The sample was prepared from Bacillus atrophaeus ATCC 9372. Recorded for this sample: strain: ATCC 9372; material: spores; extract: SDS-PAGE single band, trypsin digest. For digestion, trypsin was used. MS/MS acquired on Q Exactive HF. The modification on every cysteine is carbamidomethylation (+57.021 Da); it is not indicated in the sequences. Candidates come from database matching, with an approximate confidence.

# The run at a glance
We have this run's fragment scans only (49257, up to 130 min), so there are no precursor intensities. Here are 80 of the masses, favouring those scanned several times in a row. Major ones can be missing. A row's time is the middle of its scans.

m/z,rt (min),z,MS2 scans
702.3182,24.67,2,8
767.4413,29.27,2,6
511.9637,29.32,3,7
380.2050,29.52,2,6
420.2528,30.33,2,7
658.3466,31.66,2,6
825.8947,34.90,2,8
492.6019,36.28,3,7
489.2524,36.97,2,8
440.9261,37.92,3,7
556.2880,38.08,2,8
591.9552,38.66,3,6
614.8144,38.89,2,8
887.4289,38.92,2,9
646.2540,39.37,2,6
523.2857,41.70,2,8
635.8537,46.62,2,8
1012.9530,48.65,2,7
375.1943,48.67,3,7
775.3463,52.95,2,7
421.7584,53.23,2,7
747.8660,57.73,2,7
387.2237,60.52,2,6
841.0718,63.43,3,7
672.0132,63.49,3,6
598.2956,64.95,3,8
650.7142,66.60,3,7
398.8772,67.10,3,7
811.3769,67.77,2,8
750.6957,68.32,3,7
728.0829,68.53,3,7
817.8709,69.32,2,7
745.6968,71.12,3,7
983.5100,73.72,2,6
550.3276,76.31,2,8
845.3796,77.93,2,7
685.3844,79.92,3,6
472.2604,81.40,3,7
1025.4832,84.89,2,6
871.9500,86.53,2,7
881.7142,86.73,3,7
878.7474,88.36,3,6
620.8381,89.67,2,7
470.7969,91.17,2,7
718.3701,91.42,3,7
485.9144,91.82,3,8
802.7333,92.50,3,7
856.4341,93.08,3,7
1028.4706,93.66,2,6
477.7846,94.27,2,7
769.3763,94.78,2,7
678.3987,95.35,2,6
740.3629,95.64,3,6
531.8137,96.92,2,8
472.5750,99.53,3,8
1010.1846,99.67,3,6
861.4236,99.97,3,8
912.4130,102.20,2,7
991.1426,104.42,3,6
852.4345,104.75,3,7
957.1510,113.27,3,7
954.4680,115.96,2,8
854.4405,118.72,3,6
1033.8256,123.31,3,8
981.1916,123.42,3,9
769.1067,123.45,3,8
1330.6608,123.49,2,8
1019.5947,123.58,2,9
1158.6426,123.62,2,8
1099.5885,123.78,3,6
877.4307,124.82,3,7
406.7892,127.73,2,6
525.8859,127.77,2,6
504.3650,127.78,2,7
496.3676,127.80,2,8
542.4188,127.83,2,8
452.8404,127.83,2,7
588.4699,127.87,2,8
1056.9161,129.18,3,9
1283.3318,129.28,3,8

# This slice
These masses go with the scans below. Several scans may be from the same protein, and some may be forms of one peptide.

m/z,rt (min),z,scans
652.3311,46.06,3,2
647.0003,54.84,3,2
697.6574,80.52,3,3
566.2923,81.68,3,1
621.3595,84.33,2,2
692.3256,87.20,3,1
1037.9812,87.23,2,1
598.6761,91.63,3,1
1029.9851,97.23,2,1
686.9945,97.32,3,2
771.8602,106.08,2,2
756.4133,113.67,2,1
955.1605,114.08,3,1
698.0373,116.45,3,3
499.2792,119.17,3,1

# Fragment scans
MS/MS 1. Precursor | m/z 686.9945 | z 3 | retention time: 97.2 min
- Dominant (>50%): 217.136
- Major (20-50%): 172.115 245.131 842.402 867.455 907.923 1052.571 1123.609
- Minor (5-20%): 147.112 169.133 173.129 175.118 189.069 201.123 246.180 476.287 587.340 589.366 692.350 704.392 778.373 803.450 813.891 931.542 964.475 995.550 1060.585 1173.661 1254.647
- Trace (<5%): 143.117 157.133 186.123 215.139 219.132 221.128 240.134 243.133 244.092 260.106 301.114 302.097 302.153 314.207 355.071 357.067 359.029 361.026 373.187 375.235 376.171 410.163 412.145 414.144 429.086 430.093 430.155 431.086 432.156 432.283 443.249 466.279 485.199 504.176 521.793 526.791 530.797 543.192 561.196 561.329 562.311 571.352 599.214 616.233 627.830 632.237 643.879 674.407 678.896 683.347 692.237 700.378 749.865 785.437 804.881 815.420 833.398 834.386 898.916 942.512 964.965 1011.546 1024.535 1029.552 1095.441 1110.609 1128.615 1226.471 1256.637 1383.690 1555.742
Call: MLMGAGDEMAGKYDLTSLR [near certain]
Fragment ions: 175.118 (y1) | 186.123 (GK internal) | 189.069 (MG internal) | 215.139 (LT internal) | 217.136 (a2) | 244.092 (AGD internal) | 245.131 (b2) | 260.106 (MGA internal) | 301.114 (GAGD internal) | 302.097 (GDE internal) | 302.153 (LMG internal) | 373.187 (LMGA internal) | 375.235 (y3) | 376.171 (b3) | 476.287 (y4) | 526.791 (y9²⁺) | 562.311 (y10²⁺) | 571.352 (y5-H2O) | 589.366 (y5) | 627.830 (y11²⁺) | 683.347 (y12-H2O²⁺) | 692.350 (y12²⁺) | 704.392 (y6) | 749.865 (y13²⁺) | 778.373 (y14²⁺) | 804.881 (y15-H2O²⁺) | 813.891 (y15²⁺) | 833.398 (y16-H2O²⁺) | 842.402 (y16²⁺) | 867.455 (y7) | 898.916 (y17-H2O²⁺) | 907.923 (y17²⁺) | 995.550 (y8) | 1052.571 (y9) | 1123.609 (y10) | 1254.647 (y11) | 1383.690 (y12) | 1555.742 (y14)
Another precursor seems to contribute: SLLEKEIESVVK [z=2] - 147.112 (y1) | 201.123 (b2) | 246.180 (y2) | 314.207 (b3) | 432.283 (y4) | 443.249 (b4) | 674.407 (y6) | 803.450 (y7) | 931.542 (y8) | 942.512 (b8) | 1060.585 (y9) | 1128.615 (b10)

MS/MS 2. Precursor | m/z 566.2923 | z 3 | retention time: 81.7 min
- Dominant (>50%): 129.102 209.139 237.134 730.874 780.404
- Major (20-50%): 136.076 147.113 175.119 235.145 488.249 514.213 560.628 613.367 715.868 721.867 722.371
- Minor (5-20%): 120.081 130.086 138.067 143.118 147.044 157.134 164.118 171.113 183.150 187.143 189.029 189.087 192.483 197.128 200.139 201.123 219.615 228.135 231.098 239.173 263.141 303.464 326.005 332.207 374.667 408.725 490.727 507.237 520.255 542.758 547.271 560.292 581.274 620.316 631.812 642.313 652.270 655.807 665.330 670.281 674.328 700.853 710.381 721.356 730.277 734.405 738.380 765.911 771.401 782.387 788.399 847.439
Call: unknown

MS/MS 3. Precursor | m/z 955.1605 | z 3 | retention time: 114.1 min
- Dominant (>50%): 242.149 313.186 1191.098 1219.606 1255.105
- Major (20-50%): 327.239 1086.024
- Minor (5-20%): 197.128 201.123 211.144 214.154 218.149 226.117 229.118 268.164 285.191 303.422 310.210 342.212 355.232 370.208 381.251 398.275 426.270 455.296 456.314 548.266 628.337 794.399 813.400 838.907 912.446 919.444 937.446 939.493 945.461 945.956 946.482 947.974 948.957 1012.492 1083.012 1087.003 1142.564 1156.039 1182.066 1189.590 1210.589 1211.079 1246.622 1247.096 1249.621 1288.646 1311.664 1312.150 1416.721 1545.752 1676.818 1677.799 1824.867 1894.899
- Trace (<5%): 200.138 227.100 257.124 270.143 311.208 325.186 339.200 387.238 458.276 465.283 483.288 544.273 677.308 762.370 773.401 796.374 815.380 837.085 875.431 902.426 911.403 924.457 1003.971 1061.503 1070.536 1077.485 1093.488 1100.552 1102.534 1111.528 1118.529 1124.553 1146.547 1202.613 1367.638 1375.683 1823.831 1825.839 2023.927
Call: IGAIAGPLFEAFMEGAVKDRLENSEAK [near certain]
Fragment ions: 200.138 (y2-H2O) | 201.123 (y2-NH3) | 211.144 (PL internal) | 214.154 (a3) | 218.149 (y2) | 226.117 (AGP internal) | 242.149 (b3) | 268.164 (GPL internal) | 313.186 (GAIA internal) | 327.239 (a4) | 339.200 (IAGP internal) | 355.232 (b4) | 398.275 (a5) | 426.270 (b5) | 455.296 (a6) | 465.283 (b6-H2O) | 483.288 (b6) | 548.266 (y5) | 677.308 (y6) | 773.401 (y14²⁺) | 838.907 (y15²⁺) | 912.446 (y16²⁺) | 946.482 (y8) | 947.974 (y17²⁺) | 1003.971 (y18-NH3²⁺) | 1012.492 (y18²⁺) | 1061.503 (y9) | 1086.024 (y19²⁺) | 1142.564 (y20²⁺) | 1182.066 (y21-H2O²⁺) | 1191.098 (y21²⁺) | 1210.589 (y22-H2O²⁺) | 1211.079 (y22-NH3²⁺) | 1219.606 (y22²⁺) | 1246.622 (y23-NH3²⁺) | 1255.105 (y23²⁺) | 1311.664 (y24²⁺) | 1375.683 (y26²⁺) | 1416.721 (y13) | 1676.818 (y15) | 1894.899 (y17)

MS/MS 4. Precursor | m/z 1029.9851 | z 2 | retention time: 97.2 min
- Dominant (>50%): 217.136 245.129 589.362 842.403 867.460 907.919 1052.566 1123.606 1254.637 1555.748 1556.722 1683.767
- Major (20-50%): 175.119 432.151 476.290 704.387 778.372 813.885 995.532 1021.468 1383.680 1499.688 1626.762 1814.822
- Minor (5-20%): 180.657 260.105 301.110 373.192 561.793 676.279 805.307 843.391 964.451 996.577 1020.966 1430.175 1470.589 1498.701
Same neutral mass as scan 1, in a different charge state and at about the same time. Shared peaks include scan 1's y10, y11, y12, y14, y14²⁺, y15²⁺, y16²⁺ and y17²⁺.
Call: MLMGAGDEMAGKYDLTSLR [near certain]
Fragment ions: 175.119 (y1) | 217.136 (a2) | 245.129 (b2) | 260.105 (MGA internal) | 301.110 (GAGD internal) | 589.362 (y5) | 676.279 (b7) | 704.387 (y6) | 778.372 (y14²⁺) | 805.307 (b8) | 813.885 (y15²⁺) | 842.403 (y16²⁺) | 867.460 (y7) | 907.919 (y17²⁺) | 964.451 (y18²⁺) | 995.532 (y8) | 1020.966 (p-H2O²⁺) | 1021.468 (p-NH3²⁺) | 1052.566 (y9) | 1123.606 (y10) | 1254.637 (y11) | 1383.680 (y12) | 1470.589 (b14) | 1498.701 (y13) | 1555.748 (y14) | 1626.762 (y15) | 1683.767 (y16) | 1814.822 (y17)

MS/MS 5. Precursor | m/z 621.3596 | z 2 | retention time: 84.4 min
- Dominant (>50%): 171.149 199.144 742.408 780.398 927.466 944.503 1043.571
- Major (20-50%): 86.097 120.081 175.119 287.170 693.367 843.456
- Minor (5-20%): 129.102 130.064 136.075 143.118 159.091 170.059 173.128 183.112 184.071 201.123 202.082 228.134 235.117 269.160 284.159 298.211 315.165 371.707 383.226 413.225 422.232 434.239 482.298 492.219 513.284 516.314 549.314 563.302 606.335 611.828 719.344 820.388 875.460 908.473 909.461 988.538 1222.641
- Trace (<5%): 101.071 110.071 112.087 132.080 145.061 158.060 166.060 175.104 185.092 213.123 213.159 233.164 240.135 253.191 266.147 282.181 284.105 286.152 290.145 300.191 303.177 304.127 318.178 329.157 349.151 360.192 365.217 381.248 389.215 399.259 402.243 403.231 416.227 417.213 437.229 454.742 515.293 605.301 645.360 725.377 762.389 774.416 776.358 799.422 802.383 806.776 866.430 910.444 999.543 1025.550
Call: VVVTTPELLDR [near certain]
Fragment ions: 86.097 (Imm-L/I) | 112.087 (Imm-R-NH3) | 171.149 (a2) | 173.128 (VT-CO internal) | 175.119 (y1) | 183.112 (VT-H2O internal) | 199.144 (b2) | 201.123 (VT internal) | 282.181 (VVT-H2O internal) | 290.145 (y2) | 298.211 (b3) | 300.191 (VVT internal) | 371.707 (y6²⁺) | 381.248 (b4-H2O) | 399.259 (b4) | 403.231 (y3) | 413.225 (y7-H2O²⁺) | 422.232 (y7²⁺) | 482.298 (b5-H2O) | 513.284 (y9-H2O²⁺) | 516.314 (y4) | 645.360 (y5) | 725.377 (y6-NH3) | 742.408 (y6) | 843.456 (y7) | 944.503 (y8) | 1043.571 (y9)

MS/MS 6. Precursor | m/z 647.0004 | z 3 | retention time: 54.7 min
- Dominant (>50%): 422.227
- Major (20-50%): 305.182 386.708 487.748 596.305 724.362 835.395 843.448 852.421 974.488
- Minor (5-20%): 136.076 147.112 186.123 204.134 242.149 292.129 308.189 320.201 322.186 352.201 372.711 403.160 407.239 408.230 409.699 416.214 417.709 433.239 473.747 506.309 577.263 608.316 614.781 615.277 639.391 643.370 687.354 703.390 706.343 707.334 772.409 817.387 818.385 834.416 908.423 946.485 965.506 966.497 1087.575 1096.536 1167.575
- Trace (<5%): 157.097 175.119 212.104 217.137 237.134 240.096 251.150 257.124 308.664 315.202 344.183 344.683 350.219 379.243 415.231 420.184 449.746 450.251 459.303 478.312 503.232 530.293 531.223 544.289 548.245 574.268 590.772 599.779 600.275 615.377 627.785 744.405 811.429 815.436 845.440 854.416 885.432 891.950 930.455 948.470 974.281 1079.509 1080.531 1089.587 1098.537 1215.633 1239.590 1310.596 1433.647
Call: GVLHVHEAMIQQYQTGK [near certain]
Fragment ions: 136.076 (Imm-Y) | 147.112 (y1) | 157.097 (b2) | 186.123 (y2-H2O) | 204.134 (y2) | 237.134 (HV internal) | 242.149 (IQ internal) | 251.150 (LH internal) | 257.124 (QQ internal) | 292.129 (QY internal) | 305.182 (y3) | 322.186 (b6²⁺) | 350.219 (VLH internal) | 379.243 (a4) | 386.708 (b7²⁺) | 407.239 (b4) | 415.231 (y4-H2O) | 416.214 (y4-NH3) | 417.709 (y7-H2O²⁺) | 420.184 (QQY internal) | 422.227 (b8²⁺) | 433.239 (y4) | 478.312 (a5) | 487.748 (b9²⁺) | 503.232 (HVHE internal) | 506.309 (b5) | 544.289 (b10²⁺) | 548.245 (QQYQ internal) | 596.305 (y5) | 608.316 (b11²⁺) | 643.370 (b6) | 706.343 (y6-H2O) | 707.334 (y6-NH3) | 724.362 (y6) | 772.409 (b7) | 834.416 (y7-H2O) | 843.448 (b8) | 852.421 (y7) | 891.950 (y15²⁺) | 948.470 (y8-NH3) | 965.506 (y8) | 974.488 (b9) | 1079.509 (y9-NH3) | 1087.575 (b10) | 1096.536 (y9) | 1167.575 (y10) | 1215.633 (b11)

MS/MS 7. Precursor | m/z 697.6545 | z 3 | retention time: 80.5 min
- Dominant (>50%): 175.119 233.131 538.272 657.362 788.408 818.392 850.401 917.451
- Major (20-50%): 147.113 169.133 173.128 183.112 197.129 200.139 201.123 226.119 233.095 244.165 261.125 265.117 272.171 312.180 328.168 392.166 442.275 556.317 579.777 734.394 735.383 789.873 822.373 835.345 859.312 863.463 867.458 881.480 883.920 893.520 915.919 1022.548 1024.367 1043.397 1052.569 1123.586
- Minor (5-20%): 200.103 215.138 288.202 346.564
Against scan 1, this peptide measures about 31.98 Da heavier. Recurring here: scan 1's y1, y7 and y9.
Call: M[+15.9949]LMGAGDEM[+15.9949]AGKYDLTSLR [very likely]
Fragment ions: 175.119 (y1) | 197.129 (b2-CH4SO) | 233.131 (a2) | 261.125 (b2) | 288.202 (y2) | 328.168 (b3-CH4SO) | 392.166 (b3) | 850.401 (y16²⁺) | 867.458 (y7) | 883.920 (y17-CH4SO²⁺) | 915.919 (y17²⁺) | 1052.569 (y9)

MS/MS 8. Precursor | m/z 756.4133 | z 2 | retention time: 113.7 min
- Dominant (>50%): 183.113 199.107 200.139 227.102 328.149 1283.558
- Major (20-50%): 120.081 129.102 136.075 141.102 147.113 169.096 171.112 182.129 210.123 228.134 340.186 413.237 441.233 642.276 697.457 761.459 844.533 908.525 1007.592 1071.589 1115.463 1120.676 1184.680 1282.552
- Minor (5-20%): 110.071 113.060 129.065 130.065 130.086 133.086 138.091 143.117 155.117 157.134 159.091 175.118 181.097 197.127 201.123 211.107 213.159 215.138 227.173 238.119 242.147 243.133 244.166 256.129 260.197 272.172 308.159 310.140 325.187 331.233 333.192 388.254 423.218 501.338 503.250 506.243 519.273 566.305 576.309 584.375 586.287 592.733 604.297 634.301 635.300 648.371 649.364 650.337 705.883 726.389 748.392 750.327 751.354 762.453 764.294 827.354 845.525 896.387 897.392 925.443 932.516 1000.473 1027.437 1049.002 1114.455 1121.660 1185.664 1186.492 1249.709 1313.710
Call: TPELYFIM[+15.9949]LGAIK [near certain]
Fragment ions: 120.081 (Imm-F) | 129.102 (y1-H2O) | 130.086 (y1-NH3) | 136.075 (Imm-Y) | 147.113 (y1) | 171.112 (a2) | 181.097 (b2-H2O) | 199.107 (b2) | 242.147 (LGA internal) | 260.197 (y2) | 310.140 (b3-H2O) | 328.149 (b3) | 331.233 (y3) | 340.186 (PEL internal) | 388.254 (y4) | 413.237 (a4) | 423.218 (b4-H2O) | 441.233 (b4) | 501.338 (y5) | 503.250 (PELY internal) | 584.375 (y6-CH4SO) | 586.287 (b5-H2O) | 604.297 (b5) | 648.371 (y6) | 697.457 (y7-CH4SO) | 705.883 (y12²⁺) | 761.459 (y7) | 844.533 (y8-CH4SO) | 908.525 (y8) | 1007.592 (y9-CH4SO) | 1071.589 (y9) | 1120.676 (y10-CH4SO) | 1184.680 (y10) | 1249.709 (y11-CH4SO) | 1313.710 (y11)
Another precursor seems to contribute: QVPASMFDDWWK [z=2] - 228.134 (b2) | 325.187 (b3) | 333.192 (y2) | 519.273 (y3) | 634.301 (y4) | 896.387 (y6) | 1027.437 (y7) | 1282.552 (y10)

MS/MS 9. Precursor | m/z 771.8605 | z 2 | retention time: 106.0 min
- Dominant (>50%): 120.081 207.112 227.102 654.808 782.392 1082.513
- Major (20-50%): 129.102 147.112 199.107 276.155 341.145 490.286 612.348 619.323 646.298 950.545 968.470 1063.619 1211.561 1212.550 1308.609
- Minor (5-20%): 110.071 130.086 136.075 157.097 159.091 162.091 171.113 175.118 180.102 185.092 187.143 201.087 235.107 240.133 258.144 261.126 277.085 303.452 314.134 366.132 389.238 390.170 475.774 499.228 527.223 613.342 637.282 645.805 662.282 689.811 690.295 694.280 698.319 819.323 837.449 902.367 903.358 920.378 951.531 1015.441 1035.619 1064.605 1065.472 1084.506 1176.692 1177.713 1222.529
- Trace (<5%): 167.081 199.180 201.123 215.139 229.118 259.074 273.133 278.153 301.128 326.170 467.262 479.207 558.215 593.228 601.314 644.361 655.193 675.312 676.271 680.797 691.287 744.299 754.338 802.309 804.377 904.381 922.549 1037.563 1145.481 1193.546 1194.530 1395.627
Call: FSPENWYETIEK [near certain]
Fragment ions: 120.081 (Imm-F) | 129.102 (y1-H2O) | 130.086 (y1-NH3) | 136.075 (Imm-Y) | 147.112 (y1) | 157.097 (SP-CO internal) | 159.091 (Imm-W) | 167.081 (SP-H2O internal) | 185.092 (SP internal) | 187.143 (TI-CO internal) | 199.107 (PE-CO internal) | 207.112 (a2) | 215.139 (TI internal) | 227.102 (PE internal) | 235.107 (b2) | 258.144 (y2-H2O) | 273.133 (NW-CO internal) | 276.155 (y2) | 301.128 (NW internal) | 314.134 (SPE internal) | 341.145 (PEN internal) | 389.238 (y3) | 490.286 (y4) | 527.223 (PENW internal) | 558.215 (b5-NH3) | 601.314 (y5-H2O) | 619.323 (y5) | 645.805 (y10-H2O²⁺) | 646.298 (y10-NH3²⁺) | 654.808 (y10²⁺) | 689.811 (y11-NH3²⁺) | 698.319 (y11²⁺) | 744.299 (b6-NH3) | 782.392 (y6) | 819.323 (PENWYE internal) | 968.470 (y7) | 1082.513 (y8) | 1193.546 (y9-H2O) | 1194.530 (y9-NH3) | 1211.561 (y9) | 1308.609 (y10) | 1395.627 (y11)

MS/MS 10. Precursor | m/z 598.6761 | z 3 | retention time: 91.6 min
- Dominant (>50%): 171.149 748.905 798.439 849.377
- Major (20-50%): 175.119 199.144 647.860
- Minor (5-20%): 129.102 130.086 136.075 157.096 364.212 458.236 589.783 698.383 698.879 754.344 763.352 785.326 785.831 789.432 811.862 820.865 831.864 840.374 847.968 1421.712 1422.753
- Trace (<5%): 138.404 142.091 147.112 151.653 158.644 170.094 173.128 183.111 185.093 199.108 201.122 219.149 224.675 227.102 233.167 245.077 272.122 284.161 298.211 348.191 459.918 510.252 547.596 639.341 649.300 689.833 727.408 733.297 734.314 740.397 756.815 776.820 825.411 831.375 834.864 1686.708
Relative to scan 5, this peptide measures about 552.30 Da heavier. Recurring here: that scan's b2, b3 and y1. Moved by the same mass, divided by the ion's charge: that scan's y6²⁺ to 647.860 (y11²⁺ here), y7²⁺ to 698.383 (y12²⁺ here).
Call: VVVTTPELLDRIPADR [near certain]
Fragment ions: 171.149 (a2) | 173.128 (VT-CO internal) | 175.119 (y1) | 183.111 (VT-H2O internal) | 199.108 (TP internal) | 199.144 (b2) | 201.122 (VT internal) | 227.102 (PE internal) | 298.211 (b3) | 364.212 (y6²⁺) | 458.236 (y4) | 639.341 (y11-NH3²⁺) | 647.860 (y11²⁺) | 698.383 (y12²⁺) | 698.879 (y12²⁺+i) | 727.408 (y6) | 740.397 (y13-NH3²⁺) | 748.905 (y13²⁺) | 789.432 (y14-H2O²⁺) | 798.439 (y14²⁺) | 825.411 (y7-NH3) | 847.968 (y15²⁺)

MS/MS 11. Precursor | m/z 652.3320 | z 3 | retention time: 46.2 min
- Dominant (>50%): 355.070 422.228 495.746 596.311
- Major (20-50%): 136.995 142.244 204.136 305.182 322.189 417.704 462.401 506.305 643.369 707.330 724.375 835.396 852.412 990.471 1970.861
Relative to scan 6, this peptide measures about 15.99 Da heavier. The peaks in common include that scan's b6, b6²⁺, b8²⁺, y2, y3, y5, y6 and y7. Shifted by that mass, divided by the ion's charge: scan 6's b9 to 990.471, b9²⁺ to 495.746.
Call: GVLHVHEAM[+15.9949]IQQYQTGK [near certain]
Fragment ions: 204.136 (y2) | 305.182 (y3) | 322.189 (b6²⁺) | 417.704 (y7-H2O²⁺) | 422.228 (b8²⁺) | 495.746 (b9²⁺) | 506.305 (b5) | 596.311 (y5) | 643.369 (b6) | 707.330 (y6-NH3) | 724.375 (y6) | 835.396 (y7-NH3) | 852.412 (y7) | 990.471 (b9)

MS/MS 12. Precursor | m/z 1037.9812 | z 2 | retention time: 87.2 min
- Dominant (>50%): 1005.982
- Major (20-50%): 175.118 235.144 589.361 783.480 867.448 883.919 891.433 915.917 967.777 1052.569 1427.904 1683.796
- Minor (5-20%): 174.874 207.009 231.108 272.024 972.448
Against scan 7, the neutral mass is about 15.99 Da lighter. The peaks in common include that scan's y1, y7, y9 and y17²⁺.
Call: MLM[+15.9949]GAGDEMAGKYDLTSLR [likely]; alternatively MLMGAGDEM[+15.9949]AGKYDLTSLR [long shot]
The doubt is over which residue is modified.
Fragment ions for the first candidate: 175.118 (y1) | 589.361 (y5) | 867.448 (y7) | 883.919 (y17-CH4SO²⁺) | 915.917 (y17²⁺) | 972.448 (y18²⁺) | 1005.982 (p-CH4SO²⁺) | 1052.569 (y9) | 1683.796 (y16)

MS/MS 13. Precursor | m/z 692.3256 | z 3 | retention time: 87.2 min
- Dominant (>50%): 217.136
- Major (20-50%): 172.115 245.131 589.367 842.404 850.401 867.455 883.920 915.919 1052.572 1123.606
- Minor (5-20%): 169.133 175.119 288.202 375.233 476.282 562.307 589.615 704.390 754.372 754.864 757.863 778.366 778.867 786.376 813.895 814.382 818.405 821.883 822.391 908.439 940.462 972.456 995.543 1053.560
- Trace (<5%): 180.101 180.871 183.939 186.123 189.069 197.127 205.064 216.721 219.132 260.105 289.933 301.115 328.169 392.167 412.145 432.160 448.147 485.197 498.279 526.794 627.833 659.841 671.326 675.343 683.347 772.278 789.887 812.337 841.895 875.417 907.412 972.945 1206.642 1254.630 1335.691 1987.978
Relative to scan 7, this peptide measures about 15.99 Da lighter. Recurring here: that scan's b3, y1, y2, y7, y9 and y17²⁺. Shifted by that mass, divided by the ion's charge: that scan's b2 to 245.131, y16²⁺ to 842.404.
Call: MLM[+15.9949]GAGDEMAGKYDLTSLR [very likely]
Fragment ions: 175.119 (y1) | 186.123 (GK internal) | 205.064 (M[+15.9949]G internal) | 217.136 (a2) | 245.131 (b2) | 260.105 (MAG internal) | 288.202 (y2) | 301.115 (GAGD internal) | 328.169 (b3-CH4SO) | 375.233 (y3) | 392.167 (b3) | 476.282 (y4) | 498.279 (y8²⁺) | 526.794 (y9²⁺) | 562.307 (y10²⁺) | 589.367 (y5) | 627.833 (y11²⁺) | 683.347 (y12-H2O²⁺) | 704.390 (y6) | 778.366 (y14²⁺) | 778.867 (y14²⁺+i) | 813.895 (y15²⁺) | 842.404 (y16²⁺) | 867.455 (y7) | 883.920 (y17-CH4SO²⁺) | 907.412 (y17-NH3²⁺) | 915.919 (y17²⁺) | 940.462 (y18-CH4SO²⁺) | 972.456 (y18²⁺) | 995.543 (y8) | 1052.572 (y9) | 1123.606 (y10) | 1254.630 (y11)

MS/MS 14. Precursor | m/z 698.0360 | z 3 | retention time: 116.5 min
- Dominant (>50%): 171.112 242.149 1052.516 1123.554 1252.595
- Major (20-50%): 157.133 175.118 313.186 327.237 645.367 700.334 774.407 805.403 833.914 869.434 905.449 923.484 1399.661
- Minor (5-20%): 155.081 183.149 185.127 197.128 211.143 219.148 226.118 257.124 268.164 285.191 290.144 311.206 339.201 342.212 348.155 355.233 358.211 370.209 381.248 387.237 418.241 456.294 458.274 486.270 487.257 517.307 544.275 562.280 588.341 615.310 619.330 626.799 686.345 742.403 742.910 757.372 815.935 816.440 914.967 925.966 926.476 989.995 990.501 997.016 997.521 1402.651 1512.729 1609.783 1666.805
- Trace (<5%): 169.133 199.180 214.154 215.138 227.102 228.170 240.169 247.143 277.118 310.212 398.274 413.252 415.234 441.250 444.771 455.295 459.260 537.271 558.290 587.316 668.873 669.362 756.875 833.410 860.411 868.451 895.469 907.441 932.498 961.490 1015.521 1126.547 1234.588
Compared with scan 3, the neutral mass is about 771.37 Da lighter. Shared peaks include scan 3's b3 and b4. Shifted by that mass, divided by the ion's charge: scan 3's y15 to 905.449 (y8 here), y17²⁺ to 562.280 (y10²⁺ here), y18²⁺ to 626.799 (y11²⁺ here), y19²⁺ to 700.334 (y12²⁺ here), y20²⁺ to 756.875 (y13²⁺ here).
Call: IGAIAGPLFEAFMEGAVKDR [near certain]
Fragment ions: 155.081 (GP internal) | 157.133 (AI-CO internal) | 171.112 (b2) | 175.118 (y1) | 183.149 (PL-CO internal) | 185.127 (AI internal) | 211.143 (PL internal) | 214.154 (a3) | 226.118 (AGP internal) | 228.170 (VK internal) | 242.149 (b3) | 268.164 (GPL internal) | 277.118 (FE internal) | 290.144 (y2) | 313.186 (GAIA internal) | 327.237 (a4) | 339.201 (IAGP internal) | 348.155 (FEA internal) | 355.233 (b4) | 358.211 (PLF internal) | 415.234 (GPLF internal) | 418.241 (y3) | 517.307 (y4) | 558.290 (PLFEA internal) | 562.280 (y10²⁺) | 588.341 (y5) | 626.799 (y11²⁺) | 645.367 (y6) | 700.334 (y12²⁺) | 756.875 (y13²⁺) | 757.372 (y7-NH3) | 774.407 (y7) | 805.403 (y14²⁺) | 833.914 (y15²⁺) | 869.434 (y16²⁺) | 905.449 (y8) | 925.966 (y17²⁺) | 926.476 (y17²⁺+i) | 961.490 (y18²⁺) | 989.995 (y19²⁺) | 990.501 (y19²⁺+i) | 1052.516 (y9) | 1123.554 (y10) | 1234.588 (y11-H2O) | 1252.595 (y11) | 1399.661 (y12) | 1512.729 (y13) | 1609.783 (y14) | 1666.805 (y15)

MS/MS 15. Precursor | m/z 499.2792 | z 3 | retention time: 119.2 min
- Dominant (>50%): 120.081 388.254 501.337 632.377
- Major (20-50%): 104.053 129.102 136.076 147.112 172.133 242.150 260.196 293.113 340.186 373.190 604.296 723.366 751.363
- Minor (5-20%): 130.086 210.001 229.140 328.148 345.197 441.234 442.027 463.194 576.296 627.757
Against scan 8, the neutral mass is about 16.00 Da lighter. The peaks in common include scan 8's b3, b4, b5, y1, y2, y4 and y5. Shifted by that mass: that scan's y6 to 632.377.
Call: TPELYFIMLGAIK [near certain]
Fragment ions: 104.053 (Imm-M) | 120.081 (Imm-F) | 129.102 (y1-H2O) | 130.086 (y1-NH3) | 136.076 (Imm-Y) | 147.112 (y1) | 242.150 (LGA internal) | 260.196 (y2) | 328.148 (b3) | 340.186 (PEL internal) | 373.190 (MLGA internal) | 388.254 (y4) | 441.234 (b4) | 501.337 (y5) | 576.296 (a5) | 604.296 (b5) | 632.377 (y6) | 723.366 (a6) | 751.363 (b6)

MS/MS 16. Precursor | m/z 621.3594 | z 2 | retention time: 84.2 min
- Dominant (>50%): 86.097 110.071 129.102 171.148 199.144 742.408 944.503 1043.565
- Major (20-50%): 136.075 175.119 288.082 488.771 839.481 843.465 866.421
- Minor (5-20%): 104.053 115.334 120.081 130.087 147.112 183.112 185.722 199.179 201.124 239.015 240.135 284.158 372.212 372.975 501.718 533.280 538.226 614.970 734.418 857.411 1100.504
The same precursor as scan 5 and at about the same time. Recurring here: that scan's b2, y1, y6, y8 and y9.
Call: VVVTTPELLDR [near certain]
Fragment ions: 86.097 (Imm-L/I) | 171.148 (a2) | 175.119 (y1) | 183.112 (VT-H2O internal) | 199.144 (b2) | 201.124 (VT internal) | 742.408 (y6) | 839.481 (b8) | 944.503 (y8) | 1043.565 (y9)

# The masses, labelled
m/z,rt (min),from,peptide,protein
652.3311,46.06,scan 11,GVLHVHEAM[+15.9949]IQQYQTGK,acetate--CoA ligase (A0ABM5M020)
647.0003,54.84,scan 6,GVLHVHEAMIQQYQTGK,acetate--CoA ligase (A0ABM5M020)
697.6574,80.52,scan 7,M[+15.9949]LMGAGDEM[+15.9949]AGKYDLTSLR,acetate--CoA ligase (A0ABM5M020)
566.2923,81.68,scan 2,no label,-
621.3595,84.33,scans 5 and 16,VVVTTPELLDR,acetate--CoA ligase (A0ABM5M020)
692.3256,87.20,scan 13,MLM[+15.9949]GAGDEMAGKYDLTSLR,acetate--CoA ligase (A0ABM5M020)
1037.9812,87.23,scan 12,MLM[+15.9949]GAGDEMAGKYDLTSLR (site uncertain),acetate--CoA ligase (A0ABM5M020)
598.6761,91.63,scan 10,VVVTTPELLDRIPADR,acetate--CoA ligase (A0ABM5M020)
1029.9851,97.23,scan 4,MLMGAGDEMAGKYDLTSLR,acetate--CoA ligase (A0ABM5M020)
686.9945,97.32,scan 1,MLMGAGDEMAGKYDLTSLR,acetate--CoA ligase (A0ABM5M020)
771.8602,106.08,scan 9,FSPENWYETIEK,acetate--CoA ligase (A0ABM5M020)
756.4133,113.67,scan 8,TPELYFIM[+15.9949]LGAIK,acetate--CoA ligase (A0ABM5M020)
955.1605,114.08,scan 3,IGAIAGPLFEAFMEGAVKDRLENSEAK,acetate--CoA ligase (A0ABM5M020)
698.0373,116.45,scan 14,IGAIAGPLFEAFMEGAVKDR,acetate--CoA ligase (A0ABM5M020)
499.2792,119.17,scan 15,TPELYFIMLGAIK,acetate--CoA ligase (A0ABM5M020)

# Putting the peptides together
- Scans 1, 3, 4, 5, 6, 7, 8, 9, 10, 11, 12, 13, 14, 15 and 16: 8 peptides of acetate--CoA ligase (BATR1942_12650, A0ABM5M020). These scans cover residues 109-164, 223-239, 283-294 and 309-327 of its 572 residues.